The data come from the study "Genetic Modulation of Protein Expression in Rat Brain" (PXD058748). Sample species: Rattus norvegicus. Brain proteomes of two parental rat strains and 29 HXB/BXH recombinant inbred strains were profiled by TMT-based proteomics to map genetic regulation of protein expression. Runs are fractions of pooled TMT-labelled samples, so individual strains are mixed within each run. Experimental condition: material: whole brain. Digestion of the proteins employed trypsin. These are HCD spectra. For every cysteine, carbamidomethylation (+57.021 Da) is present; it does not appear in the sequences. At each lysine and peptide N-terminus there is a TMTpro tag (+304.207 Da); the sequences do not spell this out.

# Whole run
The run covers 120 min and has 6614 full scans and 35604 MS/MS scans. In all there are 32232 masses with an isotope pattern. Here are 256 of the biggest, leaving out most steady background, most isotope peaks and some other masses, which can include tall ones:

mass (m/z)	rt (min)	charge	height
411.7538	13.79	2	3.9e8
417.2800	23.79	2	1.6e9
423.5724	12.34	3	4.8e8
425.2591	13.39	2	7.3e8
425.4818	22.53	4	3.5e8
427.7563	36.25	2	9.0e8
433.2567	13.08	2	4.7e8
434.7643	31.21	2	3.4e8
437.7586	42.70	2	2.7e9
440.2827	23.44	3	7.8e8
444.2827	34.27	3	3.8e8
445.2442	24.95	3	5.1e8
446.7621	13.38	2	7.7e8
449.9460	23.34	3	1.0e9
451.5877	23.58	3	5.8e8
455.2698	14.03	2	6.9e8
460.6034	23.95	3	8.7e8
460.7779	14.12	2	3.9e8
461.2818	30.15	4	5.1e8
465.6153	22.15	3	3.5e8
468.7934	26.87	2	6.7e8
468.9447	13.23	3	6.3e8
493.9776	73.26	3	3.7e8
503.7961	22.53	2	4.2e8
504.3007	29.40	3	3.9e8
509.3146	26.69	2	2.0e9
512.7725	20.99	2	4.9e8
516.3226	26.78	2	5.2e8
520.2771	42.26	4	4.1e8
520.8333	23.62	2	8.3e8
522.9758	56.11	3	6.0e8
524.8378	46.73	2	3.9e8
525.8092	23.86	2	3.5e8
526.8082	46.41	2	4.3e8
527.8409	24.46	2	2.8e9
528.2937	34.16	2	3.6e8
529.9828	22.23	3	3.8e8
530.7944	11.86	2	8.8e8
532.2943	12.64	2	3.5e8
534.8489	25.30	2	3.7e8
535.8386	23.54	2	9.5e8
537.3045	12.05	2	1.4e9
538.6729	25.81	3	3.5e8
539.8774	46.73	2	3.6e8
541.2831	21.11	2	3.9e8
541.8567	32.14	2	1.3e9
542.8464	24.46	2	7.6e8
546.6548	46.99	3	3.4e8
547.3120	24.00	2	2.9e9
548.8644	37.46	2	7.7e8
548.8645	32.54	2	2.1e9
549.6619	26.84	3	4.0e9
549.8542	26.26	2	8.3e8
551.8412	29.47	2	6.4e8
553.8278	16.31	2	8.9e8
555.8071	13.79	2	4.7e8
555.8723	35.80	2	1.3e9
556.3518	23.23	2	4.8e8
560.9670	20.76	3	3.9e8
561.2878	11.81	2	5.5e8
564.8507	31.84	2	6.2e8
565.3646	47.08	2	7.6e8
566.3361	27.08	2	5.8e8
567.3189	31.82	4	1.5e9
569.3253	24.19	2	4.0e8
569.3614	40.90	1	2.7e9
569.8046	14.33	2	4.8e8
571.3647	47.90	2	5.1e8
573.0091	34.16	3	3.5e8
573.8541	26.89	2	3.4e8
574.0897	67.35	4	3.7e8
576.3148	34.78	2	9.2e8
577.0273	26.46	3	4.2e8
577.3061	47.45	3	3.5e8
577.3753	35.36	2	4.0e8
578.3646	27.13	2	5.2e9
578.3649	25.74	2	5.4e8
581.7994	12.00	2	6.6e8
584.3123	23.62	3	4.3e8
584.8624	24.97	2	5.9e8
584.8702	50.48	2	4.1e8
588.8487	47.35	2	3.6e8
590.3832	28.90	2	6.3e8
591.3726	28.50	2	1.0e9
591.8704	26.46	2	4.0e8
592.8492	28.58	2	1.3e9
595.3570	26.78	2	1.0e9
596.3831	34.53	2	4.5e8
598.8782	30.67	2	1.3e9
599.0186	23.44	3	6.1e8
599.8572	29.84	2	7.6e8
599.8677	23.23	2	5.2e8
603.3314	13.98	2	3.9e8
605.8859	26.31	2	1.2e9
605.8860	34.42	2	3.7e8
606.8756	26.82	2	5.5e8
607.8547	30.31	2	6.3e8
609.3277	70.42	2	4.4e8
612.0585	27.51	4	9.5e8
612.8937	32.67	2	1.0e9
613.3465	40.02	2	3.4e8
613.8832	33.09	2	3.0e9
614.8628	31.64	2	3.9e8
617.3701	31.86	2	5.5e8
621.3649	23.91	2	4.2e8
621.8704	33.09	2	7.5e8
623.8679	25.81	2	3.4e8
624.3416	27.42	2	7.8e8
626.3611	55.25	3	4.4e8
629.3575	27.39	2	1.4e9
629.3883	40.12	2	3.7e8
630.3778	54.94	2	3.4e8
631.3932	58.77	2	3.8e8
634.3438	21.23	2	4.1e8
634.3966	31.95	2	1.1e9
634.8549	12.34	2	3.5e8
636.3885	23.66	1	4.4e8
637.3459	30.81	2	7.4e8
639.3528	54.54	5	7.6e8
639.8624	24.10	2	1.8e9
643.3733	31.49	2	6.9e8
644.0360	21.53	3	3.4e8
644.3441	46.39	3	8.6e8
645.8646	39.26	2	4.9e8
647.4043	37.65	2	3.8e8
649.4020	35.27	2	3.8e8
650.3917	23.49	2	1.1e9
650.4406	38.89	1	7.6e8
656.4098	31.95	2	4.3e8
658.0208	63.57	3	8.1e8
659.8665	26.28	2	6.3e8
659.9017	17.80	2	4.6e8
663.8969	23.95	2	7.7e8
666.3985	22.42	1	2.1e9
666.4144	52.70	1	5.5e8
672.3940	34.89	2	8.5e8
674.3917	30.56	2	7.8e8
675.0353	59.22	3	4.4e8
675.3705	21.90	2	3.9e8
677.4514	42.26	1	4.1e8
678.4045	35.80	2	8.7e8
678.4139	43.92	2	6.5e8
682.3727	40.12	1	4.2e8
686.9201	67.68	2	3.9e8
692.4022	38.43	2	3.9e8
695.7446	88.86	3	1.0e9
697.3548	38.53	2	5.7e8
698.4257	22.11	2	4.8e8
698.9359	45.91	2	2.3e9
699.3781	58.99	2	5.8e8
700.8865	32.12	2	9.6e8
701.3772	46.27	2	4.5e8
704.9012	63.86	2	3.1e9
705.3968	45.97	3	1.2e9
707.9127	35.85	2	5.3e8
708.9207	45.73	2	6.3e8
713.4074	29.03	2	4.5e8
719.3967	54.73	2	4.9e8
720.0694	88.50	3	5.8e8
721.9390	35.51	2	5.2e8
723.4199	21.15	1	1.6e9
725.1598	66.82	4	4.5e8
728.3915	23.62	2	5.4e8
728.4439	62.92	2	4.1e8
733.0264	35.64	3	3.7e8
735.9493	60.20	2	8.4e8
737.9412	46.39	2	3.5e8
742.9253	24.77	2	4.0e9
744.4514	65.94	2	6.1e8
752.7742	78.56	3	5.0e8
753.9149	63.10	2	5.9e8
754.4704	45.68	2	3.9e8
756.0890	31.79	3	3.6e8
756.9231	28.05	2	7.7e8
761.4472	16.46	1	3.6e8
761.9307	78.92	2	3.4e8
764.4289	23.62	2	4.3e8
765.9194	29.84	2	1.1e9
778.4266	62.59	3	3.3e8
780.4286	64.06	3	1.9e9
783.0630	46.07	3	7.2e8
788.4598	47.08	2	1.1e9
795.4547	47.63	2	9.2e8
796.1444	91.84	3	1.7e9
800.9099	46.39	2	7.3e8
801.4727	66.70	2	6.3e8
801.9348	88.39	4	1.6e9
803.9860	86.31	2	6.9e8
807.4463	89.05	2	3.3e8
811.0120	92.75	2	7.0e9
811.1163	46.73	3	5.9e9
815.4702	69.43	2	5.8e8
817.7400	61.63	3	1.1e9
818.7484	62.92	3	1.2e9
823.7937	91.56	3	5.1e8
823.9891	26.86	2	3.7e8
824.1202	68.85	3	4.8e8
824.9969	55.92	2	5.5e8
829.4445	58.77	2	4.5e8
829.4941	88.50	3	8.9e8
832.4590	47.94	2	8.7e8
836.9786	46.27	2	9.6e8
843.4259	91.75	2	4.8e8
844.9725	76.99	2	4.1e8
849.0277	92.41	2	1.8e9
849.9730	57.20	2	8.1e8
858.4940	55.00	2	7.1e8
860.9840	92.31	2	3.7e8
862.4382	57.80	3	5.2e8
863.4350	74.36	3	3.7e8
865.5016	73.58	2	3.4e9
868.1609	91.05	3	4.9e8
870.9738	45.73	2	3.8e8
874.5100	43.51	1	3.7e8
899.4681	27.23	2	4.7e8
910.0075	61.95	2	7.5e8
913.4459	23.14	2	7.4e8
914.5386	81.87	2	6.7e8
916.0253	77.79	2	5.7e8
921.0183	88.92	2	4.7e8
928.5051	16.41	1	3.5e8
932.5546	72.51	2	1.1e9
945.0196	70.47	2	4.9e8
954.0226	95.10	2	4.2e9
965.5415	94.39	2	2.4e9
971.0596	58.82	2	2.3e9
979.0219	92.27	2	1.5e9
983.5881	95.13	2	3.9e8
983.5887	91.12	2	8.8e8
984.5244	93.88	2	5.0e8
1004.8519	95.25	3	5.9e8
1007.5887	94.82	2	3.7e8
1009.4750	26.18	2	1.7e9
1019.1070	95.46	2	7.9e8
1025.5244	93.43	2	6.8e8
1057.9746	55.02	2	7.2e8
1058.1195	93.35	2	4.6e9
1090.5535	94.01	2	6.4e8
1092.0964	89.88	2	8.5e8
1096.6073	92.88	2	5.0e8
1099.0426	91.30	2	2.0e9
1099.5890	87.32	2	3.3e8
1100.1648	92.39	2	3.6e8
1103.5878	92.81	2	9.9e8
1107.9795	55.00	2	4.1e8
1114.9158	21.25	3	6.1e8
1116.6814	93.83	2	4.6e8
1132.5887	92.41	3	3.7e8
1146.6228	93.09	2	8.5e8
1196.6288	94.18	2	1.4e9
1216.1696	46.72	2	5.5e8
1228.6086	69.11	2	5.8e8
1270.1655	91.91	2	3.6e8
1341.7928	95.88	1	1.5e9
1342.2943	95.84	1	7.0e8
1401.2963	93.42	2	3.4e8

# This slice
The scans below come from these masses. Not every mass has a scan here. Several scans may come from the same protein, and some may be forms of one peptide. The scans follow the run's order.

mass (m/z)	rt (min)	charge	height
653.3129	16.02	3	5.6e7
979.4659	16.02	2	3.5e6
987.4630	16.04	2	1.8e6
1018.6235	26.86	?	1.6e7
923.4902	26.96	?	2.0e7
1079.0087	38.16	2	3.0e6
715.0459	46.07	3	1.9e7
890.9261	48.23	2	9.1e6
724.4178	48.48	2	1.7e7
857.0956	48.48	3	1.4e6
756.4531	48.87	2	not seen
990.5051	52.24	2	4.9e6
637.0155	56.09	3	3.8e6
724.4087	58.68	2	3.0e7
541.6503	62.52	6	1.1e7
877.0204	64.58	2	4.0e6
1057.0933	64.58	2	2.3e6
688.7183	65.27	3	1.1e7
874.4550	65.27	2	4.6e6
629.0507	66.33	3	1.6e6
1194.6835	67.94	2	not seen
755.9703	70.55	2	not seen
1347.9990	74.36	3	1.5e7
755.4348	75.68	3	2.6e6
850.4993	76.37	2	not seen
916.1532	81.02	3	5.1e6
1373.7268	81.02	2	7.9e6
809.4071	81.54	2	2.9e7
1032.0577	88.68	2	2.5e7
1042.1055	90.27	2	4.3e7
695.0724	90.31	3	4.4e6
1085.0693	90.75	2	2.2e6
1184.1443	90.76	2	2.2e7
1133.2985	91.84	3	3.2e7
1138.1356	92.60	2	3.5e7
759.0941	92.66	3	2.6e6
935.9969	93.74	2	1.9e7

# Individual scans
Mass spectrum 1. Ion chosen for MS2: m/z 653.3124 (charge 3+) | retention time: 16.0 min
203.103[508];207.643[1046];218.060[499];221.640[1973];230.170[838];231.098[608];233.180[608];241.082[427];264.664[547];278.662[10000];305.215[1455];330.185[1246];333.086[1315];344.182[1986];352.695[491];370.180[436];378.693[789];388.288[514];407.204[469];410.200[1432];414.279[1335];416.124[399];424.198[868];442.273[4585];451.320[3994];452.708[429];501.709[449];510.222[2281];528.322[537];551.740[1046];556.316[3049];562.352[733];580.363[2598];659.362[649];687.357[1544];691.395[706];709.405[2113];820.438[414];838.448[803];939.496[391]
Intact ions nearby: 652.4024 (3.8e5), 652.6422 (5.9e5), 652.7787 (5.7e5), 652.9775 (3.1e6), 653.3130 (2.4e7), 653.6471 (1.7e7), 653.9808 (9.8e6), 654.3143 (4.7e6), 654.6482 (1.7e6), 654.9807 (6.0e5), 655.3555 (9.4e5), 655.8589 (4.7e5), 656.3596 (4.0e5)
Top candidate: HNMCGDTEEEK - 0.99
From: Glutathione S-transferase Mu 5 (Gstm5, Q9Z1B2)
Labelled peaks: 278.662 [b2++], 442.273 [b1+], 451.320 [y1+], 556.316 [b2+], 580.363 [y2+], 510.222 [b6++], 709.405 [y3+], 344.182 [b3++], 221.640 [b1++], 687.357 [b3+], 305.215 [whole tag], 414.279 [a1+], 333.086 [int CGD], 551.740 [b7-H2O++], 424.198 [b4++], 838.448 [y4+], 562.352 [y2-H2O+], 691.395 [y3-H2O+], 659.362 [a3+], 231.098 [int TE], 528.322 [a2+], 203.103 [int TE-CO], 218.060 [int CG], 501.709 [b6-NH3++], 452.708 [b5++], 820.438 [y4-H2O+], 939.496 [y5+]

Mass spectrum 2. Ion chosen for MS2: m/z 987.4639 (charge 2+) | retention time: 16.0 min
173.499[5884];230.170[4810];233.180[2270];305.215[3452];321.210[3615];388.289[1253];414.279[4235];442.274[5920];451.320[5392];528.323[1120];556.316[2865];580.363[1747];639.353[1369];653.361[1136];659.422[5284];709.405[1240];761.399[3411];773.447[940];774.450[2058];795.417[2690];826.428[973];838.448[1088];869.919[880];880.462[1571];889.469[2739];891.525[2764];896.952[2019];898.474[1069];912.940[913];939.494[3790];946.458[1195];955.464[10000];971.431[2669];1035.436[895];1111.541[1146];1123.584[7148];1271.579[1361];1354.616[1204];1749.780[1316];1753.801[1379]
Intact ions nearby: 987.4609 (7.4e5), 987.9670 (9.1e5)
Relative to scan 1, this peptide measures about 16.00 Da heavier. Shared peaks include that scan's b1+, b2+, y1+, y2+, y3+, y4+ and y5+.
Top candidate: HNM[+15.9949]CGDTEEEK - 0.99
From: Glutathione S-transferase Mu 5 (Gstm5, Q9Z1B2)
Labelled peaks: 955.464 [prec-CH4SO++], 442.274 [b1+], 451.320 [y1+], 414.279 [a1+], 939.494 [y5+], 305.215 [whole tag], 556.316 [b2+], 971.431 [b6-CH4SO+], 580.363 [y2+], 639.353 [b3-CH4SO+], 1271.579 [y8+], 709.405 [y3+], 1354.616 [y9-CH4SO+], 1111.541 [y7+], 528.323 [a2+], 838.448 [y4+], 1035.436 [b6+]

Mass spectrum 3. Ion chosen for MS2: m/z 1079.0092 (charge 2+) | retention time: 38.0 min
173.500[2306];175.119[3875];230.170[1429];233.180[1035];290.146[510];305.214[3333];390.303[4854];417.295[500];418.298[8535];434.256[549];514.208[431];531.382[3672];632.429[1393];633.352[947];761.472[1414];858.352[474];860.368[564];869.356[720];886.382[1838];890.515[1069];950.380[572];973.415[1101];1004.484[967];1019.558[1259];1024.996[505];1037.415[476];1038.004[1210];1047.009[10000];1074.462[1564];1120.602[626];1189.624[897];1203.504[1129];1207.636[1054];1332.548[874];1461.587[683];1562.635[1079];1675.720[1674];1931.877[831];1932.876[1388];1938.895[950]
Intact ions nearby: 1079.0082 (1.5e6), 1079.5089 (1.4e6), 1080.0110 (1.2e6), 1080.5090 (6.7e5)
Top candidate: ILTEEETSPQCQM[+15.9949]DR - 0.99
From: NCK interacting protein with SH3 domain (Nckipsd, D3ZWX4)
Labelled peaks: 1047.009 [prec-CH4SO++], 418.298 [b1+], 390.303 [a1+], 175.119 [y1+], 531.382 [b2+], 305.214 [whole tag], 886.382 [y7-CH4SO+], 1675.720 [y14-CH4SO+], 1074.462 [y9-CH4SO+], 761.472 [b4+], 632.429 [b3+], 1019.558 [b6+], 1203.504 [y10-CH4SO+], 973.415 [y8-CH4SO+], 1562.635 [y13-CH4SO+], 890.515 [b5+], 1207.636 [b8+], 1189.624 [b8-H2O+], 1332.548 [y11-CH4SO+], 1461.587 [y12-CH4SO+], 1120.602 [b7+], 950.380 [y7+], 290.146 [y2+], 1037.415 [y8+], 514.208 [int PQCQ]

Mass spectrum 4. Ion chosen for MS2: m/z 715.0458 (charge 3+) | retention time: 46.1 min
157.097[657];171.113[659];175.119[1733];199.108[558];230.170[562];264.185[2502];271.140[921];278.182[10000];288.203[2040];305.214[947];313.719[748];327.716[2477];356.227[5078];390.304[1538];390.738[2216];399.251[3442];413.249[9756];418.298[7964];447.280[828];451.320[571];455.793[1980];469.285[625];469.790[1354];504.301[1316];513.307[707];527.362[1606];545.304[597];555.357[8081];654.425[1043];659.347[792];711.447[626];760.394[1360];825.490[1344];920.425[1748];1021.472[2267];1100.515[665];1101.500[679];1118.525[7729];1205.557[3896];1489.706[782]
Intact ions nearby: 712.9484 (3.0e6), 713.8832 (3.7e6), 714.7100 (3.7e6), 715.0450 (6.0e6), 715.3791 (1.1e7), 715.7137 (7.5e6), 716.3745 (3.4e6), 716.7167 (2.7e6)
Top candidate: LHVGNISPTCTNQELR - 0.99
From: RNA-binding protein 4B (Rbm4b, Q64LC9)
Labelled peaks: 278.182 [b2++], 413.249 [b5++], 555.357 [b2+], 418.298 [b1+], 1118.525 [y9+], 356.227 [b4++], 1205.557 [y10+], 327.716 [b3++], 1021.472 [y8+], 288.203 [y2+], 920.425 [y7+], 175.119 [y1+], 527.362 [a2+], 390.304 [a1+], 760.394 [y6+], 469.790 [b6++], 825.490 [b5+], 504.301 [b7-H2O++], 654.425 [b3+], 305.214 [whole tag], 271.140 [int VGN], 659.347 [y5+], 1489.706 [y13+], 513.307 [b7++], 1101.500 [y9-NH3+], 1100.515 [y9-H2O+], 171.113 [int PT-CO], 157.097 [int VG], 711.447 [b4+], 545.304 [y4+], 199.108 [int PT]

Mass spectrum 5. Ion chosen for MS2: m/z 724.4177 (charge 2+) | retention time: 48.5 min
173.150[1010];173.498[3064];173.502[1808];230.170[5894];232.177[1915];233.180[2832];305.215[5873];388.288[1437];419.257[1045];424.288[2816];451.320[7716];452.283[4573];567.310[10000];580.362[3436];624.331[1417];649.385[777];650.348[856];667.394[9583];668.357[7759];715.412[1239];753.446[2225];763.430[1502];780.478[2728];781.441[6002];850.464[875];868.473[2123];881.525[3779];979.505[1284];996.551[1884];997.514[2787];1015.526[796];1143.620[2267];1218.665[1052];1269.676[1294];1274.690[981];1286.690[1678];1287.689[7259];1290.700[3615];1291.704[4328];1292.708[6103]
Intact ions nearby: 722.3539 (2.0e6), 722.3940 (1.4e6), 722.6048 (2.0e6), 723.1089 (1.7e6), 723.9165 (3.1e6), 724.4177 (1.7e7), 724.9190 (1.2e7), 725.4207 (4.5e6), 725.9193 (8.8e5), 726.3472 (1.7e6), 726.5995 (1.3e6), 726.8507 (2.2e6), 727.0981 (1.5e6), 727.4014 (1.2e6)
Top candidate: FDTISEK - 0.99
From: Ac2-248 (Serpinc1, Q7TPI9)
Labelled peaks: 567.310 [b2+], 667.394 [y3+], 668.357 [b3+], 451.320 [y1+], 781.441 [b4+], 305.215 [whole tag], 452.283 [b1+], 881.525 [y5+], 580.362 [y2+], 424.288 [a1+], 997.514 [b6+], 780.478 [y4+], 753.446 [a4+], 868.473 [b5+], 996.551 [y6+], 763.430 [b4-H2O+], 979.505 [b6-H2O+], 715.412 [prec-H2O++], 850.464 [b5-H2O+], 650.348 [b3-H2O+], 649.385 [y3-H2O+]

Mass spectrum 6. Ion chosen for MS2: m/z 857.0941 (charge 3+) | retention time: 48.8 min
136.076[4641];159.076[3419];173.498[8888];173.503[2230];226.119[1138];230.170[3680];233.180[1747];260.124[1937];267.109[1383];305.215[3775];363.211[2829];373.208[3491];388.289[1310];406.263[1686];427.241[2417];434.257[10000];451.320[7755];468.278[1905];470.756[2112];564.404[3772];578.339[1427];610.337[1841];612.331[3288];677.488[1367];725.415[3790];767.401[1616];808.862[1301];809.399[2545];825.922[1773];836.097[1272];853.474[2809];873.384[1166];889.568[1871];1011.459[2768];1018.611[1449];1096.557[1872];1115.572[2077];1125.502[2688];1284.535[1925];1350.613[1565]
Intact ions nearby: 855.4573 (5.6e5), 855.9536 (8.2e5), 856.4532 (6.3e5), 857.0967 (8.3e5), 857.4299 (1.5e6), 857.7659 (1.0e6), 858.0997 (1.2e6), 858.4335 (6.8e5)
Top candidate: EPYDSDNPQHEEM[+15.9949]LLK - 0.99
From: ELMO domain containing 1 (Elmod1, A0A8I6GJG9)
Labelled peaks: 434.257 [b1+], 451.320 [y1+], 136.076 [immonium Y], 305.215 [whole tag], 564.404 [y2+], 1011.459 [b6+], 1125.502 [b7+], 809.399 [b4+], 468.278 [y5-H2O++], 889.568 [y5-CH4SO+], 610.337 [y7++], 406.263 [a1+], 1350.613 [b9+], 1018.611 [y6-CH4SO+], 578.339 [y7-CH4SO++], 267.109 [int HE], 677.488 [y3+], 808.862 [b11++], 873.384 [b12++], 226.119 [int PQ]

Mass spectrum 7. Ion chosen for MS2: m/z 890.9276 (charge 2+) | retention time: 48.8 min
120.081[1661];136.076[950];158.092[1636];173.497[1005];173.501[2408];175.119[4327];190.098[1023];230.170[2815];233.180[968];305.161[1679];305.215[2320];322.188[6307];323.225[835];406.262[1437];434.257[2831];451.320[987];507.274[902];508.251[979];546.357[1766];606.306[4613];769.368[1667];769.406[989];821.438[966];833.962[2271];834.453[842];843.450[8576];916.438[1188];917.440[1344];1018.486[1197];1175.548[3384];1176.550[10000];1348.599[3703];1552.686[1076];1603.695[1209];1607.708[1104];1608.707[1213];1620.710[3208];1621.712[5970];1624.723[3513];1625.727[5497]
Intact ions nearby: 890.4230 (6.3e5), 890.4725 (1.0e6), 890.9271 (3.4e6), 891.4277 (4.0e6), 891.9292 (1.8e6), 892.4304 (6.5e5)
Top candidate: EGDYFTQQGEFR - 0.99
From: dolichyl-diphosphooligosaccharide--protein glycotransferase (Stt3b, A0ABK0L9F4)
Labelled peaks: 322.188 [y2+], 606.306 [b3+], 175.119 [y1+], 1175.548 [y9+], 434.257 [b1+], 305.215 [whole tag], 305.161 [y2-NH3+], 769.368 [b4+], 120.081 [immonium F], 158.092 [y1-NH3+], 406.262 [a1+], 917.440 [b5+ isotope], 916.438 [b5+], 508.251 [y4+], 136.076 [immonium Y]

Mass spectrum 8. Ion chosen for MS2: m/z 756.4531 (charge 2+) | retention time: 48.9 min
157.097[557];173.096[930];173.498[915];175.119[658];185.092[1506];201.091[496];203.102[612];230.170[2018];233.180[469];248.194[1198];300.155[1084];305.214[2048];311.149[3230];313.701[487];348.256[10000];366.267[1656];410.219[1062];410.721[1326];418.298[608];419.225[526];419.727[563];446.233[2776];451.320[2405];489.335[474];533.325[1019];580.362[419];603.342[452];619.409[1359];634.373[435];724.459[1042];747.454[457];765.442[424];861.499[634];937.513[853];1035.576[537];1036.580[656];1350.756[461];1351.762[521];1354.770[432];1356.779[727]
Top candidate: LDTLNAEK - 0.90
From: Huntingtin-interacting protein 1-related protein (Hip1r, Q99PW9)
Labelled peaks: 451.320 [y1+], 305.214 [whole tag], 533.325 [b2+], 861.499 [b5+], 418.298 [b1+], 747.454 [b4+], 634.373 [b3+], 765.442 [y4+], 580.362 [y2+]

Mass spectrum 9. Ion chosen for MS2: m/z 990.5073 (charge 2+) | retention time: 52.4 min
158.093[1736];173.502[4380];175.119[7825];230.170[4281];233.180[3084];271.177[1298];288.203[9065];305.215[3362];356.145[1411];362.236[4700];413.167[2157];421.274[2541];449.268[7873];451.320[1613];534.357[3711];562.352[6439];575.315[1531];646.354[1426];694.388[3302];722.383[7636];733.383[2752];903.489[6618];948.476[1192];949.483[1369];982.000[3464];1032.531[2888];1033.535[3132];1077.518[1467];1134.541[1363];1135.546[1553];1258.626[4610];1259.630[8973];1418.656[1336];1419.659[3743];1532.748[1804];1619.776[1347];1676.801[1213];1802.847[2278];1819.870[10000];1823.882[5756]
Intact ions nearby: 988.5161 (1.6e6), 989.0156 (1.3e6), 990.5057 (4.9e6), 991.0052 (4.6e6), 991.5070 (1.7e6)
Top candidate: GSICPEEGISAGTELR - 0.99
From: Matrilin-4 (Matn4_predicted, A6JX79)
Labelled peaks: 288.203 [y2+], 449.268 [b2+], 175.119 [y1+], 722.383 [b4+], 903.489 [y9+], 562.352 [b3+], 362.236 [b1+], 1258.626 [y12+], 534.357 [a3+], 982.000 [prec-NH3++], 305.215 [whole tag], 694.388 [a4+], 1033.535 [y10+ isotope], 1032.531 [y10+], 733.383 [y7+], 421.274 [a2+], 413.167 [int PEEG], 158.093 [y1-NH3+], 1135.546 [b8+ isotope], 575.315 [y5+], 1077.518 [b7+], 646.354 [y6+], 356.145 [int PEE], 949.483 [b6+ isotope], 1134.541 [b8+], 1418.656 [y13+], 271.177 [y2-NH3+], 948.476 [b6+]

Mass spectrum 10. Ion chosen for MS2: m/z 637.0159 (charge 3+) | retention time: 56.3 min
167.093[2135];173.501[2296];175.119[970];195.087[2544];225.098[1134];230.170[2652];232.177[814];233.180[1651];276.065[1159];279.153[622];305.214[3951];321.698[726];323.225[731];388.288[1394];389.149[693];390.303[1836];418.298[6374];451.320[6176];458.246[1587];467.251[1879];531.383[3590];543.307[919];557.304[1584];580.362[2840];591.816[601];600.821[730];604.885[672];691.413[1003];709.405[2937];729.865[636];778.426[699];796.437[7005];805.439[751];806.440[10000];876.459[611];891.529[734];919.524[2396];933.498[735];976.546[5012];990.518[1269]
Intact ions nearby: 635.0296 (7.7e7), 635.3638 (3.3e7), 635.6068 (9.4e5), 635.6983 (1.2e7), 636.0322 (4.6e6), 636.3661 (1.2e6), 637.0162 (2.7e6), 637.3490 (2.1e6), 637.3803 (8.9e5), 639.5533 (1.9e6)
Top candidate: LLCDIGHSEEK - 0.99
From: RPTOR independent companion of MTOR, complex 2 (Rictor, A0A8I5ZNG4)
Labelled peaks: 806.440 [b4+], 796.437 [y4+], 418.298 [b1+], 451.320 [y1+], 976.546 [b6+], 305.214 [whole tag], 531.383 [b2+], 709.405 [y3+], 580.362 [y2+], 195.087 [int GH], 919.524 [b5+], 167.093 [int GH-CO], 467.251 [y5++], 390.303 [a1+], 458.246 [y5-H2O++], 557.304 [b7++], 990.518 [y6+], 276.065 [int CD], 225.098 [int HS], 691.413 [b3+], 933.498 [y5+], 891.529 [a5+], 600.821 [b8++], 778.426 [y4-H2O+], 389.149 [int LCD], 729.865 [b10++], 591.816 [b8-H2O++]

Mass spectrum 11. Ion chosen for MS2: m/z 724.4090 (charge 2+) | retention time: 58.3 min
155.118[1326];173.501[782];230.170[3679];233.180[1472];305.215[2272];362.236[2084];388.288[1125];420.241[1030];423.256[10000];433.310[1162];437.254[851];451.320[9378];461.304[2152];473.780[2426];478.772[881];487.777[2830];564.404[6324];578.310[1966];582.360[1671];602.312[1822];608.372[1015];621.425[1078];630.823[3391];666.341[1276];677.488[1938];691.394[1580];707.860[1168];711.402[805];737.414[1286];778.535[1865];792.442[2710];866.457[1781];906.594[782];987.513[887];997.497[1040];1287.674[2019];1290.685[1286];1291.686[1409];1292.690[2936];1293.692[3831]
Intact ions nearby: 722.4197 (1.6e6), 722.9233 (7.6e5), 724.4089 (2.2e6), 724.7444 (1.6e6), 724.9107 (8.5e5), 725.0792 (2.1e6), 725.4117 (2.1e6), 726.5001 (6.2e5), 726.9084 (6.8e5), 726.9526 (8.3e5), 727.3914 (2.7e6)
Top candidate: GVFEEMK - 0.99
From: ADAM metallopeptidase domain 23 (Adam23, A0A8I6AMQ9)
Labelled peaks: 451.320 [y1+], 305.215 [whole tag], 461.304 [b2+], 362.236 [b1+], 866.457 [b5+], 582.360 [y2+], 737.414 [b4+], 433.310 [a2+], 997.497 [b6+], 608.372 [b3+], 987.513 [y5+], 711.402 [y3+]

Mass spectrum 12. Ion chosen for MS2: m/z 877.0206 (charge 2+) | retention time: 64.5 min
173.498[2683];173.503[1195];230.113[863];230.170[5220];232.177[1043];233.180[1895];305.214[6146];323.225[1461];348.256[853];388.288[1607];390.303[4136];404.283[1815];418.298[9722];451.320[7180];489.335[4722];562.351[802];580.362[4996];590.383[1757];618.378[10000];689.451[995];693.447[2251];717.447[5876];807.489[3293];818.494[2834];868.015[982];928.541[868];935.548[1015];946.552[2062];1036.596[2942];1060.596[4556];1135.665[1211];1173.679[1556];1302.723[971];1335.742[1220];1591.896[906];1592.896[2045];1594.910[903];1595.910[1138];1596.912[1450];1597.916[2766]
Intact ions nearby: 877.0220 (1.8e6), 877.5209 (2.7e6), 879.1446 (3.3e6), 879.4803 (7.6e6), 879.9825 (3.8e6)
Top candidate: LAEVTQNIEK - 0.99
From: Formin-binding protein 1 (Fnbp1, Q8R511)
Labelled peaks: 618.378 [b3+], 418.298 [b1+], 451.320 [y1+], 305.214 [whole tag], 717.447 [b4+], 580.362 [y2+], 489.335 [b2+], 1060.596 [b7+], 390.303 [a1+], 807.489 [y4+], 1036.596 [y6+], 818.494 [b5+], 693.447 [y3+], 946.552 [b6+], 590.383 [a3+], 1173.679 [b8+], 1335.742 [y9+], 1135.665 [y7+], 935.548 [y5+], 689.451 [a4+], 868.015 [prec-H2O++], 1302.723 [b9+], 928.541 [b6-H2O+], 230.113 [int TQ], 562.351 [y2-H2O+]

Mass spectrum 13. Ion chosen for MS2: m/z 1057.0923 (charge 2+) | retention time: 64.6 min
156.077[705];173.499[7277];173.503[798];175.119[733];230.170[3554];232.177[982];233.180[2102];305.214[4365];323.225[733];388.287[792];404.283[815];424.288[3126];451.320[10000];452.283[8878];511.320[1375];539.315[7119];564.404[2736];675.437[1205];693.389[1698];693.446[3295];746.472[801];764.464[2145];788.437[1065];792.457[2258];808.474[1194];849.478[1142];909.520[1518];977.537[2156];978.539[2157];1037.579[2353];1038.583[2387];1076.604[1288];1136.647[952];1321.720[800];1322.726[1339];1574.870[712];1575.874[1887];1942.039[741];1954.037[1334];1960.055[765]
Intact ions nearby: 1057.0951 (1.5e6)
Top candidate: FSPGVGQVGATDEIK - 0.99
From: E3 ubiquitin-protein ligase (Ubr2, D5MTH0)
Labelled peaks: 451.320 [y1+], 452.283 [b1+], 539.315 [b2+], 305.214 [whole tag], 693.446 [y3+], 424.288 [a1+], 564.404 [y2+], 1038.583 [y7+ isotope], 1037.579 [y7+], 792.457 [b5+], 978.539 [b7+ isotope], 977.537 [b7+], 764.464 [a5+], 693.389 [b4+], 909.520 [y5+], 511.320 [a2+], 1076.604 [b8+], 675.437 [y3-H2O+], 808.474 [y4+], 849.478 [b6+], 1136.647 [y8+], 1321.720 [y10+], 1574.870 [y13+]

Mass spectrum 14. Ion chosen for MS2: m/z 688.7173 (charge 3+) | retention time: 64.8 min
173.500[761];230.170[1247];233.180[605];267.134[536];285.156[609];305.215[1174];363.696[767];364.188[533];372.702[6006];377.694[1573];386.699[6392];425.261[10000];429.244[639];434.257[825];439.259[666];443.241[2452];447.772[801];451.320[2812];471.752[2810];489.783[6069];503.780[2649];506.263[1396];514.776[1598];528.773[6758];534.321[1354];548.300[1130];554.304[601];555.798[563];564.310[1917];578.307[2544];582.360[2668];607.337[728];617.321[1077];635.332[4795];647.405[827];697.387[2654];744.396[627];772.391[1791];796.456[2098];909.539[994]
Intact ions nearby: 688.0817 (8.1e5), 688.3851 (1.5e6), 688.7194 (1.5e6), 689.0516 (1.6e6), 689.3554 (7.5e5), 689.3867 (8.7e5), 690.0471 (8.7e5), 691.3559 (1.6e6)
Top candidate: ENSHLGNVLVDMK - 0.99
From: Multivesicular body subunit 12B (Mvb12b, A0ABK0L6V2)
Labelled peaks: 528.773 [b7++], 386.699 [b4++], 635.332 [b3+], 451.320 [y1+], 471.752 [b6++], 582.360 [y2+], 697.387 [y3+], 578.307 [b8++], 443.241 [b5++], 796.456 [y4+], 772.391 [b4+], 377.694 [b4-H2O++], 305.215 [whole tag], 548.300 [b2+], 617.321 [b3-H2O+], 909.539 [y5+], 434.257 [b1+], 607.337 [a3+], 744.396 [a4+], 285.156 [int LGN]

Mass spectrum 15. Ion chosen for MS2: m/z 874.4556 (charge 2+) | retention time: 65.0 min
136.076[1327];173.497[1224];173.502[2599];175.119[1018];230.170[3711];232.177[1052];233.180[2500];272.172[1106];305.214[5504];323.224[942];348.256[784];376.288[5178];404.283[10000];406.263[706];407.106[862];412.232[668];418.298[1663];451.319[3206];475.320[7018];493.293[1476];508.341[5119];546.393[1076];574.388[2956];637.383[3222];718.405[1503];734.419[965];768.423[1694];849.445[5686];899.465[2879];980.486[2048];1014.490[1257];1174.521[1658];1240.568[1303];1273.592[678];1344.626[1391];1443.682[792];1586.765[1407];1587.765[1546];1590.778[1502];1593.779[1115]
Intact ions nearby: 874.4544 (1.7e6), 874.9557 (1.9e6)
Top candidate: VAVCDMMEGK - 0.99
From: Ubiquitin-conjugating enzyme E2 Z (Ube2z, Q3B7D1)
Labelled peaks: 404.283 [b1+], 475.320 [b2+], 849.445 [b5+], 305.214 [whole tag], 376.288 [a1+], 508.341 [y2+], 637.383 [y3+], 451.319 [y1+], 574.388 [b3+], 899.465 [y5+], 980.486 [b6+], 768.423 [y4+], 1174.521 [y7+], 1344.626 [y9+], 1240.568 [b8+], 1014.490 [y6+], 546.393 [a3+], 734.419 [b4+], 407.106 [int CDM], 1273.592 [y8+]

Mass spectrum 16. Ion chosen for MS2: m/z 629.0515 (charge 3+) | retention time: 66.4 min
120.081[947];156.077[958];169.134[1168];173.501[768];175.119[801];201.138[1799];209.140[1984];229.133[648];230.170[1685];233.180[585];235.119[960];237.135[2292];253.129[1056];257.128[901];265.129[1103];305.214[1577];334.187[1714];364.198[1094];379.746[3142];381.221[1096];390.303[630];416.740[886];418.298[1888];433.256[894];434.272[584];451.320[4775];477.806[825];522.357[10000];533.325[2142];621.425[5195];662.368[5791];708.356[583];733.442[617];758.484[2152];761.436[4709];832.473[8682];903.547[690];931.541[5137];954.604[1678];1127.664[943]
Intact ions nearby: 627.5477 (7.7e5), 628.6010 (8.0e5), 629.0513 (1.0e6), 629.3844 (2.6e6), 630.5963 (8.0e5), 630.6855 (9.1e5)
Top candidate: IDEVAVPVHVAK - 0.99
From: DNA-directed RNA polymerase subunit (Polr3a, A0ABK0KWI8)
Labelled peaks: 522.357 [y2+], 832.473 [b5+], 662.368 [b3+], 621.425 [y3+], 931.541 [b6+], 451.320 [y1+], 761.436 [b4+], 379.746 [y4++], 237.135 [int VH], 758.484 [y4+], 533.325 [b2+], 209.140 [int VH-CO], 418.298 [b1+], 334.187 [int PVH], 954.604 [y6+], 305.214 [whole tag], 1127.664 [b8+], 433.256 [int VPVH], 477.806 [y6++], 903.547 [a6+], 390.303 [a1+], 733.442 [a4+]

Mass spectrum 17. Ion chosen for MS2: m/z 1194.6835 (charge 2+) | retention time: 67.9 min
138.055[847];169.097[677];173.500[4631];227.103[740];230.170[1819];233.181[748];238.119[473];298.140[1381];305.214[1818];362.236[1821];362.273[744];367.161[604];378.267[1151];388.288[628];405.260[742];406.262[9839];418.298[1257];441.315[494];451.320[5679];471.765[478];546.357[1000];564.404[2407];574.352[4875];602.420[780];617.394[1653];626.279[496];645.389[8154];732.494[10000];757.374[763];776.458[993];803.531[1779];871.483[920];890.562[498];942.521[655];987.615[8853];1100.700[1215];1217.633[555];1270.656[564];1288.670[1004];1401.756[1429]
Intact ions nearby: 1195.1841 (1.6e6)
Top candidate: TPAAPEASTSALPSAPALK - 0.99
From: Homeobox protein cut-like 1 (Cux1, P53565)
Labelled peaks: 732.494 [y4+], 406.262 [b1+], 987.615 [y7+], 645.389 [b4+], 451.320 [y1+], 574.352 [b3+], 564.404 [y2+], 305.214 [whole tag], 803.531 [y5+], 617.394 [a4+], 1401.756 [b12+], 298.140 [int APE], 1100.700 [y8+], 378.267 [a1+], 1288.670 [b11+], 546.357 [a3+], 871.483 [b6+], 227.103 [int PE], 169.097 [int PA], 942.521 [b7+], 1270.656 [b11-H2O+], 1217.633 [b10+], 890.562 [y6+]

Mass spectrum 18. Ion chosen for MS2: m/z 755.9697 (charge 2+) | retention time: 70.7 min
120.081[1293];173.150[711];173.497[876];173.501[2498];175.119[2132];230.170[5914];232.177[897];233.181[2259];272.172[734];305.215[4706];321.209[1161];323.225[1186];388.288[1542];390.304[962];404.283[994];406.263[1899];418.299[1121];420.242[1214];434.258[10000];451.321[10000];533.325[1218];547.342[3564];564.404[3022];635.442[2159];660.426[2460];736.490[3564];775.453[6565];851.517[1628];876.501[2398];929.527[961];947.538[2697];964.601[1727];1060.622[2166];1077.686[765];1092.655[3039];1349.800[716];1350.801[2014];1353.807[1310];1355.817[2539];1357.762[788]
Top candidate: EILDTALK - 0.99
From: Serine palmitoyltransferase 2 (Sptlc2, Q3B7D2)
Labelled peaks: 434.258 [b1+], 451.321 [y1+], 775.453 [b4+], 305.215 [whole tag], 547.342 [b2+], 736.490 [y4+], 564.404 [y2+], 947.538 [b6+], 660.426 [b3+], 876.501 [b5+], 1060.622 [b7+], 635.442 [y3+], 406.263 [a1+], 964.601 [y6+], 851.517 [y5+], 929.527 [b6-H2O+], 1077.686 [y7+]

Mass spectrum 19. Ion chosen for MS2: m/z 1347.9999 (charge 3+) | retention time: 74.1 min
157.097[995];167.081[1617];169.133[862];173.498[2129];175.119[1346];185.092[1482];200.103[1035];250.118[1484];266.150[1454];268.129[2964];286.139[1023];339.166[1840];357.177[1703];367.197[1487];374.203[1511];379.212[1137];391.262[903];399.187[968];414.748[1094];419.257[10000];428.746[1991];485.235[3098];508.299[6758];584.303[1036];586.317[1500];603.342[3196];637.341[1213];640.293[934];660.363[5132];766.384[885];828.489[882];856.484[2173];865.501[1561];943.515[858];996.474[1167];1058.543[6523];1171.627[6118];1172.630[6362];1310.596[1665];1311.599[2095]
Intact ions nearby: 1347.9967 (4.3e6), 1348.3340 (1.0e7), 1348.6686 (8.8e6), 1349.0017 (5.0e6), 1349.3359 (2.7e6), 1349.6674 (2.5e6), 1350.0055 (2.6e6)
Top candidate: NPSGPVSDLPSTAQVEPSVTYTSLGQETEEEPHVR - 0.90
From: Similar to solute carrier family 35, member F1 (Predicted) (Slc35f1, A6K487)
Labelled peaks: 419.257 [b1+], 508.299 [y4+], 1058.543 [b8+], 1172.630 [b9+ isotope], 1171.627 [b9+], 660.363 [b4+], 603.342 [b3+], 485.235 [int PSTAQ], 268.129 [int PST-H2O], 856.484 [b6+], 1311.599 [y11+ isotope], 339.166 [int PSGP], 357.177 [int QVE], 1310.596 [y11+], 167.081 [int PS-H2O], 586.317 [b3-NH3+], 185.092 [int PS], 175.119 [y1+], 637.341 [y5+], 996.474 [y8+], 584.303 [int PSTAQV], 200.103 [int AQ], 286.139 [int PST], 157.097 [int PS-CO], 399.187 [int PVSD], 391.262 [a1+], 766.384 [y6+], 828.489 [a6+], 943.515 [b7+]

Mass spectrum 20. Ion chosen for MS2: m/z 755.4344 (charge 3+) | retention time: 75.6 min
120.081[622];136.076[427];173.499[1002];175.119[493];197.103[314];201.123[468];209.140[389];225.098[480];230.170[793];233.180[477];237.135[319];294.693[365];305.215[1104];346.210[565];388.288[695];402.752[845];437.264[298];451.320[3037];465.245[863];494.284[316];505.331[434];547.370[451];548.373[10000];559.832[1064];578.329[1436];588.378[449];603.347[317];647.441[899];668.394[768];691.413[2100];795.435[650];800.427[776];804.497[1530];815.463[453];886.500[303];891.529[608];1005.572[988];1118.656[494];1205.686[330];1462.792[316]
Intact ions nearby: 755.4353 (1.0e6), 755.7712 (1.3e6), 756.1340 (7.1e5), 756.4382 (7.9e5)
Top candidate: CILLSNLSSTSHVPK - 0.99
From: Fatty acid synthase (Fasn, P12785)
Labelled peaks: 548.373 [y2+], 451.320 [y1+], 691.413 [b3+], 804.497 [b4+], 578.329 [b2+], 305.215 [whole tag], 1005.572 [b6+], 647.441 [y3+], 465.245 [b1+], 800.427 [b12-H2O++], 891.529 [b5+], 1118.656 [b7+], 225.098 [int SH], 201.123 [int LS], 209.140 [int HV-CO], 1205.686 [b8+], 237.135 [int HV], 1462.792 [b11-H2O+], 197.103 [int SH-CO]

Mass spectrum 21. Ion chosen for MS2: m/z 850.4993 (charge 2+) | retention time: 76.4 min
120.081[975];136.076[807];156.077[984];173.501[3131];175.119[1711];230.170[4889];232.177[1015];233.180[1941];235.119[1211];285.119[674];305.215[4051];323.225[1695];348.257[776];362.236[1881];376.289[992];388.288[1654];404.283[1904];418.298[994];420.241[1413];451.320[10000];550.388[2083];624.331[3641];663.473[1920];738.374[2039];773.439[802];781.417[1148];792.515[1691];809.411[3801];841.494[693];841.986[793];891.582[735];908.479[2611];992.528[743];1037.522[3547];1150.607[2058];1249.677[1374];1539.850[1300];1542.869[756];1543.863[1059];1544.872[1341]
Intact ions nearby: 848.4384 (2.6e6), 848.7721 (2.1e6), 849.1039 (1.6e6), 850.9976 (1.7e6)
Top candidate: GFDNAVELVK - 0.99
From: FYVE, RhoGEF and PH domain-containing protein 4 (Fgd4, O88387)
Labelled peaks: 451.320 [y1+], 305.215 [whole tag], 809.411 [b5+], 624.331 [b3+], 1037.522 [b7+], 908.479 [b6+], 550.388 [y2+], 1150.607 [b8+], 738.374 [b4+], 663.473 [y3+], 362.236 [b1+], 792.515 [y4+], 1249.677 [b9+], 781.417 [a5+], 120.081 [immonium F], 841.986 [prec-NH3++], 891.582 [y5+], 841.494 [prec-H2O++]

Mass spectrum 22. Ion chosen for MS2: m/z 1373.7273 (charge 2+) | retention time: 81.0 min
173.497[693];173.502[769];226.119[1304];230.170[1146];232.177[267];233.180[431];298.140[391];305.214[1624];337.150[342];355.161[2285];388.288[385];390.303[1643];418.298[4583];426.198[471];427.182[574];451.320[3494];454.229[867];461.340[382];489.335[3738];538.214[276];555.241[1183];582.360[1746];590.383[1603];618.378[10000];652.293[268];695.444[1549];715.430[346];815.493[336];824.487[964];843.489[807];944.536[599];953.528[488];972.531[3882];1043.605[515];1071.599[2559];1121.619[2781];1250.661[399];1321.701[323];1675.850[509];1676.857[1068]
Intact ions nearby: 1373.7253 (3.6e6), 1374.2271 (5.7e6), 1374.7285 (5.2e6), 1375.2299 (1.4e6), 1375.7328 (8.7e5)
Top candidate: LAEPQEVPQEAEPAEELMK - 0.99
From: A-kinase anchor protein 12 (Akap12, Q5QD51)
Labelled peaks: 618.378 [b3+], 418.298 [b1+], 972.531 [b6+], 489.335 [b2+], 451.320 [y1+], 1121.619 [y7+], 1071.599 [b7+], 355.161 [int EPQ], 582.360 [y2+], 390.303 [a1+], 305.214 [whole tag], 590.383 [a3+], 695.444 [y3+], 226.119 [int PQ], 555.241 [int PQEAE], 824.487 [y4+], 454.229 [int PQEV], 843.489 [b5+], 944.536 [a6+], 427.182 [int EAEP], 1043.605 [a7+], 1675.850 [y12+], 953.528 [y5+], 426.198 [int AEPQ], 1250.661 [y8+], 298.140 [int AEP], 461.340 [a2+], 715.430 [b4+], 337.150 [int EPQ-H2O], 815.493 [a5+], 1321.701 [y9+], 652.293 [int PQEAEP]

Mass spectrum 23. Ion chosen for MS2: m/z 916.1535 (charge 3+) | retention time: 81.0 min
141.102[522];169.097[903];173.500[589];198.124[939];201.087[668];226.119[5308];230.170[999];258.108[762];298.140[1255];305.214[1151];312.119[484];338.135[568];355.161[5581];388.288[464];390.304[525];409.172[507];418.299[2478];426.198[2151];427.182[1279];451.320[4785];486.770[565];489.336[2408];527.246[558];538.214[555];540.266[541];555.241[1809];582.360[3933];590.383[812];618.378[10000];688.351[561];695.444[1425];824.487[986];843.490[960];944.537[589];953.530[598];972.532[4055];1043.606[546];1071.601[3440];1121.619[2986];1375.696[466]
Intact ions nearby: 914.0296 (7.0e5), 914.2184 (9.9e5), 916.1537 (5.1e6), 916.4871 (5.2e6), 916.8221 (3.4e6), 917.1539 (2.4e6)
Same neutral mass as scan 22, at another charge and at about the same time. The peaks in common include that scan's b6+, b7+, y1+, y2+, y3+, y4+, y5+ and y7+.
Top candidate: LAEPQEVPQEAEPAEELMK - 0.99
From: A-kinase anchor protein 12 (Akap12, Q5QD51)
Labelled peaks: 618.378 [b3+], 355.161 [int EPQ], 226.119 [int PQ], 451.320 [y1+], 972.532 [b6+], 582.360 [y2+], 1071.601 [b7+], 1121.619 [y7+], 418.299 [b1+], 489.336 [b2+], 426.198 [int AEPQ], 555.241 [int PQEAE], 695.444 [y3+], 427.182 [int EAEP], 298.140 [int AEP], 305.214 [whole tag], 824.487 [y4+], 843.490 [b5+], 198.124 [int PQ-CO], 169.097 [int PA], 590.383 [a3+], 258.108 [int QE], 201.087 [int AE], 953.530 [y5+], 944.537 [a6+], 1043.606 [a7+], 540.266 [int PAEEL], 390.304 [a1+], 141.102 [int PA-CO]

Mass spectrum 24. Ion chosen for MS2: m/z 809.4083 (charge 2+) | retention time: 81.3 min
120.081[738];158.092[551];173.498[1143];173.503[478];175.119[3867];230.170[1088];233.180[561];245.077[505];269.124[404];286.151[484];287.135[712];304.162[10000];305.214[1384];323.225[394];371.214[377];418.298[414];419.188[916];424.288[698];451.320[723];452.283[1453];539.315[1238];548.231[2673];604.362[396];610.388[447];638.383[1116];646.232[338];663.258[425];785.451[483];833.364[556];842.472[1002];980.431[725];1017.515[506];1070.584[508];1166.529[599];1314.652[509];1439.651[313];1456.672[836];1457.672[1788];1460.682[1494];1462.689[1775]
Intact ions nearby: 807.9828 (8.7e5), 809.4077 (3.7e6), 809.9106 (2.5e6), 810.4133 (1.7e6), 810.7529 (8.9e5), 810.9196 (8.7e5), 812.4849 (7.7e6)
Top candidate: FSVFGIDEDER - 0.99
From: Synaptotagmin-12 (Syt12, P97610)
Labelled peaks: 304.162 [y2+], 175.119 [y1+], 548.231 [y4+], 452.283 [b1+], 305.214 [whole tag], 539.315 [b2+], 638.383 [b3+], 842.472 [b5+], 419.188 [y3+], 120.081 [immonium F], 980.431 [y8+], 287.135 [y2-NH3+], 424.288 [a1+], 1166.529 [y10+], 833.364 [y7+], 158.092 [y1-NH3+], 1314.652 [b9+], 1070.584 [b7+], 245.077 [int DE], 286.151 [y2-H2O+], 785.451 [b4+], 610.388 [a3+], 663.258 [y5+], 646.232 [y5-NH3+]

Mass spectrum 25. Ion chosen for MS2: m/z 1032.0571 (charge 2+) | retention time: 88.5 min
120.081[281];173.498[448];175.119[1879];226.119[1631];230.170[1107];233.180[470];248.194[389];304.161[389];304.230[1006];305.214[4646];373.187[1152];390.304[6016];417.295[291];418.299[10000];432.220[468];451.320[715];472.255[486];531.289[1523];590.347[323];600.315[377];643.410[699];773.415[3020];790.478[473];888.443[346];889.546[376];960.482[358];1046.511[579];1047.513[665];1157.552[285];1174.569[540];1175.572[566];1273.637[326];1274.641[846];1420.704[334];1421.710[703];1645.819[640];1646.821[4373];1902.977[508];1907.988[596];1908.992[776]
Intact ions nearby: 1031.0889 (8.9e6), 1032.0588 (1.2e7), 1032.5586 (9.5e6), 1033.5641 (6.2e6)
Top candidate: LPQFVQSADLEVQER - 0.99
From: AP-3 complex subunit delta-1 (Ap3d1, F7F0K5)
Labelled peaks: 418.299 [b1+], 390.304 [a1+], 305.214 [whole tag], 773.415 [y6+], 175.119 [y1+], 226.119 [int PQ], 531.289 [y4+], 373.187 [int PQF], 643.410 [b3+], 1047.513 [y9+ isotope], 1645.819 [y14+], 1046.511 [y9+], 1175.572 [y10+ isotope], 1174.569 [y10+], 472.255 [int PQFV], 790.478 [b4+], 432.220 [y3+], 304.161 [y2+], 600.315 [int PQFVQ], 889.546 [b5+], 888.443 [y7+], 1420.704 [y12+], 1273.637 [y11+], 1157.552 [y10-NH3+], 120.081 [immonium F]

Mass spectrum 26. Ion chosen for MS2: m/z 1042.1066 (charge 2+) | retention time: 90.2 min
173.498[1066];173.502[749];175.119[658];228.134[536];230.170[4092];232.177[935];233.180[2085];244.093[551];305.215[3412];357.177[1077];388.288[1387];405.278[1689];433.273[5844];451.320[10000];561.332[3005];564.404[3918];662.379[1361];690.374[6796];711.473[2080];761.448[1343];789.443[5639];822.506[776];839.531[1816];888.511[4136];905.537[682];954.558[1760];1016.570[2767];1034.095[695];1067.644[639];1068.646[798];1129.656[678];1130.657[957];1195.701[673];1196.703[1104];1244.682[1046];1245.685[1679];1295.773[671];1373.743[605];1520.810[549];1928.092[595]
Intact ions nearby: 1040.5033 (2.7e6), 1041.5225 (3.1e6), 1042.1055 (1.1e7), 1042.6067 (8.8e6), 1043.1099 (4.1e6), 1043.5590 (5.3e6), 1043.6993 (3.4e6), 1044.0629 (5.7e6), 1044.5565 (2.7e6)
Top candidate: QQEVVQIDQFLK - 0.99
From: F-box protein 41 (Fbxo41, A0A0G2K9A9)
Labelled peaks: 451.320 [y1+], 690.374 [b3+], 433.273 [b1+], 789.443 [b4+], 888.511 [b5+], 564.404 [y2+], 305.215 [whole tag], 561.332 [b2+], 1016.570 [b6+], 711.473 [y3+], 839.531 [y4+], 954.558 [y5+], 405.278 [a1+], 662.379 [a3+], 761.448 [a4+], 357.177 [int QEV], 1244.682 [b8+], 1068.646 [y6+ isotope], 822.506 [y4-NH3+], 1129.656 [b7+], 1195.701 [y7+], 1067.644 [y6+], 244.093 [int DQ], 228.134 [int VQ]

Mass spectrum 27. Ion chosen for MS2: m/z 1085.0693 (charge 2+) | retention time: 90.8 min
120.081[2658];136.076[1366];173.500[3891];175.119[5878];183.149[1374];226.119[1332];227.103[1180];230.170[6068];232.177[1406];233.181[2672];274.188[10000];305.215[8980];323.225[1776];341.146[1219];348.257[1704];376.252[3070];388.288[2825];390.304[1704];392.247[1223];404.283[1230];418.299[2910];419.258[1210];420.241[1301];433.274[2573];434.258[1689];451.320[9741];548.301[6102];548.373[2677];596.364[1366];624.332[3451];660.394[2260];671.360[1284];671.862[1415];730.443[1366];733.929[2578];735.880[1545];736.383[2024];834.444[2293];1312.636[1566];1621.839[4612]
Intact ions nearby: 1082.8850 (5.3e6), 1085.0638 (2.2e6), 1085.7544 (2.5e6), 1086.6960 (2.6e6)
Top candidate: QDPLVLYMYGAPQDVR - 0.90
From: FYVE, RhoGEF and PH domain-containing protein 4 (Fgd4, O88387)
Labelled peaks: 274.188 [y2+], 305.215 [whole tag], 548.301 [b2+], 175.119 [y1+], 1621.839 [y14+], 433.274 [b1+], 1312.636 [y11+], 136.076 [immonium Y], 226.119 [int GAP], 341.146 [int PQD]

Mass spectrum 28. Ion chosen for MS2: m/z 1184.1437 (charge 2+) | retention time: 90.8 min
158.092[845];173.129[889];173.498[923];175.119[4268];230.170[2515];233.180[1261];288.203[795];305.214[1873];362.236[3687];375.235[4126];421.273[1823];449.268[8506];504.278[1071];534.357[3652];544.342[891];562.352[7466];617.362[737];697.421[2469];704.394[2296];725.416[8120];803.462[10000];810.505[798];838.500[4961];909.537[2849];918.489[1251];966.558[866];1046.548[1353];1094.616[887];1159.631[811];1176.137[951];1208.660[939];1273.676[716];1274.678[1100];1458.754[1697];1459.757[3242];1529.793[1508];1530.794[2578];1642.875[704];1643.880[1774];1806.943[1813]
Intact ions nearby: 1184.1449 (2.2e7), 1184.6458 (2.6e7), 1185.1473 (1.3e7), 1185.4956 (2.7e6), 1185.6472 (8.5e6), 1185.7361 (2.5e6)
Top candidate: GSIYLAGQNIQDVSLESLR - 0.99
From: Iron-sulfur clusters transporter ABCB7, mitochondrial (Abcb7, Q704E8)
Labelled peaks: 803.462 [y7+], 449.268 [b2+], 725.416 [b4+], 562.352 [b3+], 838.500 [b5+], 175.119 [y1+], 375.235 [y3+], 362.236 [b1+], 534.357 [a3+], 909.537 [b6+], 1530.794 [y14+ isotope], 697.421 [a4+], 704.394 [y6+], 305.214 [whole tag], 421.273 [a2+], 1458.754 [y13+], 1529.793 [y14+], 1046.548 [y9+], 918.489 [y8+], 1274.678 [y11+ isotope], 504.278 [y4+], 1208.660 [b9+], 544.342 [b3-H2O+], 1094.616 [b8+], 966.558 [b7+], 158.092 [y1-NH3+], 1159.631 [y10+], 810.505 [a5+], 288.203 [y2+], 617.362 [y5+], 1273.676 [y11+], 1642.875 [y15+]

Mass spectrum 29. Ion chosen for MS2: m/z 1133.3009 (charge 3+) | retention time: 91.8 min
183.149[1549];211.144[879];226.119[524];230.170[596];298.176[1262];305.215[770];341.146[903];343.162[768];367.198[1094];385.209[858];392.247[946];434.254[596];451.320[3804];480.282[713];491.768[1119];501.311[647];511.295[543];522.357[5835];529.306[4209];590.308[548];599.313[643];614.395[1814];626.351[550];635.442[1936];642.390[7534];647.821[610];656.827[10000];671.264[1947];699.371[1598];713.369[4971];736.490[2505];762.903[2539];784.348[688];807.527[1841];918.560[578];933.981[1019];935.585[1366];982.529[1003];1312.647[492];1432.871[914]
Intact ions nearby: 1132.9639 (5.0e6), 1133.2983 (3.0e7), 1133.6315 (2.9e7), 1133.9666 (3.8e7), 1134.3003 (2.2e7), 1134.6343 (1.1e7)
Top candidate: SHLPQDSQDLVLGGDVPISSIQATIAK - 0.99
From: Tyrosine-protein phosphatase non-receptor type 23 (Ptpn23, O88902)
Labelled peaks: 656.827 [b9++], 642.390 [b3+], 522.357 [y2+], 713.369 [b10++], 529.306 [b2+], 451.320 [y1+], 762.903 [b11++], 736.490 [y4+], 671.264 [int PQDSQD], 635.442 [y3+], 807.527 [y5+], 614.395 [a3+], 183.149 [int LP-CO], 935.585 [y6+], 298.176 [int PIS], 491.768 [b6++], 933.981 [b15++], 982.529 [b6+], 392.247 [b1+], 1432.871 [y11+], 341.146 [int PQD], 211.144 [int LP], 385.209 [int PISS], 305.215 [whole tag], 343.162 [int LGGD], 501.311 [a2+], 599.313 [b8++], 647.821 [b9-H2O++], 434.254 [b5++], 918.560 [y6-NH3+], 626.351 [int PISSIQ], 590.308 [b8-H2O++], 511.295 [b2-H2O+], 226.119 [int PQ], 1312.647 [b9+]

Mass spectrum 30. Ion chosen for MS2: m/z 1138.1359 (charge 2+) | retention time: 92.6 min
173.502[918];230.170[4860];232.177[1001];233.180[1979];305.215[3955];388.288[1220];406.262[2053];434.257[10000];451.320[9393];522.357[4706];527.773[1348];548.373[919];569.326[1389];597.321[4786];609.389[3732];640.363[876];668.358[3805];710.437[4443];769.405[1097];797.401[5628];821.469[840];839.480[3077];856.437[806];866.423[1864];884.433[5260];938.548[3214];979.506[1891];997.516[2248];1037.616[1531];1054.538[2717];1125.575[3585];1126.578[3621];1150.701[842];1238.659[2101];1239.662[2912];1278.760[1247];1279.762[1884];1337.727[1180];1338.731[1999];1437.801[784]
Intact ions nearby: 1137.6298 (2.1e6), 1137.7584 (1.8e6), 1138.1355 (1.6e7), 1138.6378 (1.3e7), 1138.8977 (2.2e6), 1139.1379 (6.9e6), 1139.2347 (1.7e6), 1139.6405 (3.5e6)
Top candidate: EYAESIGALVVETSAK - 0.99
From: Ras-related protein Rab-31 (Rab31, Q6GQP4)
Labelled peaks: 434.257 [b1+], 451.320 [y1+], 797.401 [b4+], 884.433 [b5+], 597.321 [b2+], 522.357 [y2+], 710.437 [y4+], 305.215 [whole tag], 668.358 [b3+], 609.389 [y3+], 1126.578 [b8+ isotope], 1125.575 [b8+], 938.548 [y6+], 839.480 [y5+], 1239.662 [b9+ isotope], 1054.538 [b7+], 997.516 [b6+], 1238.659 [b9+], 406.262 [a1+], 979.506 [b6-H2O+], 1279.762 [y10+ isotope], 866.423 [b5-H2O+], 1037.616 [y7+], 569.326 [a2+], 1278.760 [y10+], 1337.727 [b10+], 769.405 [a4+], 640.363 [a3+], 1150.701 [y8+], 821.469 [y5-H2O+], 856.437 [a5+]

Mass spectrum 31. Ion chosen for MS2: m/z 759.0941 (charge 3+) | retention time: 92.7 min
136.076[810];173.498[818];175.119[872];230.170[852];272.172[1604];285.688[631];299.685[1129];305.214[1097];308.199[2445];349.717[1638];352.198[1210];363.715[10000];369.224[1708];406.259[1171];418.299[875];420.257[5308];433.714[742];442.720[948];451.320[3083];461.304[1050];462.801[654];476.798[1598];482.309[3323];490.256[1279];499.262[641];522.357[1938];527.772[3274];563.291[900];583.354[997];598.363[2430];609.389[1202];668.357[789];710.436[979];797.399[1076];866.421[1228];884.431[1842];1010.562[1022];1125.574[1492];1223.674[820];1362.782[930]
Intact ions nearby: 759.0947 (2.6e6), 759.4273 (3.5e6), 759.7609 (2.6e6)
The same neutral mass as scan 30, in a different charge state and at about the same time. The peaks in common include that scan's b3+, b4+, b5+, b8+, y1+, y2+, y3+ and y4+.
Top candidate: EYAESIGALVVETSAK - 0.99
From: Ras-related protein Rab-31 (Rab31, Q6GQP4)
Labelled peaks: 451.320 [y1+], 522.357 [y2+], 884.431 [b5+], 1125.574 [b8+], 866.421 [b5-H2O+], 609.389 [y3+], 406.259 [a1+], 305.214 [whole tag], 797.399 [b4+], 710.436 [y4+], 136.076 [immonium Y], 668.357 [b3+]

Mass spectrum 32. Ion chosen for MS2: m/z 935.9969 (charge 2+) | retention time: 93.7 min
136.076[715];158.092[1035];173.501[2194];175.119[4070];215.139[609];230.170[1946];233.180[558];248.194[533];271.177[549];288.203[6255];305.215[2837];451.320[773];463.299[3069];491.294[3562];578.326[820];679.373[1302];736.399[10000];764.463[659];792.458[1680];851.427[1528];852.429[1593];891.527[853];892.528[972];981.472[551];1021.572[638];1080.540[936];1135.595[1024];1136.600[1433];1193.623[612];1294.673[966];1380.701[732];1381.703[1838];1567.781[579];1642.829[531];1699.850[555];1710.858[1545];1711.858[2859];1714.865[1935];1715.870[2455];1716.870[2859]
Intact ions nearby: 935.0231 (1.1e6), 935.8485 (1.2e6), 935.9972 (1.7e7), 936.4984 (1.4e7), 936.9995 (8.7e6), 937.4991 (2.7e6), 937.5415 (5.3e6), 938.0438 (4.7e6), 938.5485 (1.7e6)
Top candidate: WSTLVEDYGVELR - 0.99
From: 26S proteasome non-ATPase regulatory subunit 12 (Psmd12, Q5XIC6)
Labelled peaks: 736.399 [y6+], 288.203 [y2+], 175.119 [y1+], 491.294 [b1+], 463.299 [a1+], 305.215 [whole tag], 792.458 [b4+], 852.429 [y7+ isotope], 851.427 [y7+], 1136.600 [b7+ isotope], 679.373 [b3+], 158.092 [y1-NH3+], 1135.595 [b7+], 892.528 [b5+ isotope], 891.527 [b5+], 578.326 [b2+], 1380.701 [y12+], 136.076 [immonium Y], 764.463 [a4+], 215.139 [int TL], 271.177 [y2-NH3+]

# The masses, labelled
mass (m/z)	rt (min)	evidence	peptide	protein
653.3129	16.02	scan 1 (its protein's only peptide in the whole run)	HNMCGDTEEEK	Gstm5 (rests on one peptide)
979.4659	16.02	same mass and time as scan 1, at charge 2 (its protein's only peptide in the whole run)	HNMCGDTEEEK	Gstm5 (rests on one peptide)
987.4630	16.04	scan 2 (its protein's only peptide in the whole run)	HNM[+15.9949]CGDTEEEK	Gstm5 (rests on one peptide)
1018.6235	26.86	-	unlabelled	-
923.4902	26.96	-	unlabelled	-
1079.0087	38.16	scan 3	ILTEEETSPQCQM[+15.9949]DR	Nckipsd
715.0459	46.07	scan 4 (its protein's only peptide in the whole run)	LHVGNISPTCTNQELR	Rbm4b (rests on one peptide)
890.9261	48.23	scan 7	EGDYFTQQGEFR	Stt3b
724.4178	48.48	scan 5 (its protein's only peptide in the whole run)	FDTISEK	Serpinc1 (rests on one peptide)
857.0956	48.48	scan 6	EPYDSDNPQHEEM[+15.9949]LLK	Elmod1
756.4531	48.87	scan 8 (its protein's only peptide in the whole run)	LDTLNAEK	Hip1r (rests on one peptide)
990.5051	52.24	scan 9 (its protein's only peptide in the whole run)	GSICPEEGISAGTELR	Matrilin-4 (A6JX79) (rests on one peptide)
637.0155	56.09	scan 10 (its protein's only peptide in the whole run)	LLCDIGHSEEK	Rictor (rests on one peptide)
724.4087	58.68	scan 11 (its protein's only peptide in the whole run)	GVFEEMK	Adam23 (rests on one peptide)
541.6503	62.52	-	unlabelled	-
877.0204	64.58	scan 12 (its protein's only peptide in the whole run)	LAEVTQNIEK	Fnbp1 (rests on one peptide)
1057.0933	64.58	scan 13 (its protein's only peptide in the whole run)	FSPGVGQVGATDEIK	Ubr2 (rests on one peptide)
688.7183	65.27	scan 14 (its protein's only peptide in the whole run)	ENSHLGNVLVDMK	Mvb12b (rests on one peptide)
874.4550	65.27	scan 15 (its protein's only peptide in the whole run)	VAVCDMMEGK	Ube2z (rests on one peptide)
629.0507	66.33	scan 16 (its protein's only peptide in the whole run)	IDEVAVPVHVAK	Polr3a (rests on one peptide)
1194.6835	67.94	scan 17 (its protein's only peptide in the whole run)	TPAAPEASTSALPSAPALK	Cux1 (rests on one peptide)
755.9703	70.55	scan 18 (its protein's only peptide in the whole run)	EILDTALK	Sptlc2 (rests on one peptide)
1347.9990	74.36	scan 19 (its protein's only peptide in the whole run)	NPSGPVSDLPSTAQVEPSVTYTSLGQETEEEPHVR	Slc35f1 (rests on one peptide)
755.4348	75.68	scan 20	CILLSNLSSTSHVPK	Fasn
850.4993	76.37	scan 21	GFDNAVELVK	Fgd4
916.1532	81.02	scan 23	LAEPQEVPQEAEPAEELMK	Akap12
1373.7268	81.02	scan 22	LAEPQEVPQEAEPAEELMK	Akap12
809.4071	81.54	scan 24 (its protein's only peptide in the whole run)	FSVFGIDEDER	Syt12 (rests on one peptide)
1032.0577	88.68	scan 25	LPQFVQSADLEVQER	Ap3d1
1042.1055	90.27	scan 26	QQEVVQIDQFLK	Fbxo41
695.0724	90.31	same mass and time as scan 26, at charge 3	QQEVVQIDQFLK	Fbxo41
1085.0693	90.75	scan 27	QDPLVLYMYGAPQDVR	Fgd4
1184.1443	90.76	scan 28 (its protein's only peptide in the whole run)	GSIYLAGQNIQDVSLESLR	Abcb7 (rests on one peptide)
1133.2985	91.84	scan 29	SHLPQDSQDLVLGGDVPISSIQATIAK	Ptpn23
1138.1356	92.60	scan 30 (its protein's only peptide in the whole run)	EYAESIGALVVETSAK	Rab31 (rests on one peptide)
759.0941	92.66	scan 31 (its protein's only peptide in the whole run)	EYAESIGALVVETSAK	Rab31 (rests on one peptide)
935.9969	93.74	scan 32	WSTLVEDYGVELR	Psmd12

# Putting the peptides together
- Scans 21 and 27: 2 peptides of FYVE, RhoGEF and PH domain-containing protein 4 (Fgd4, O88387). These scans cover residues 305-314 and 669-684 of its 766 residues.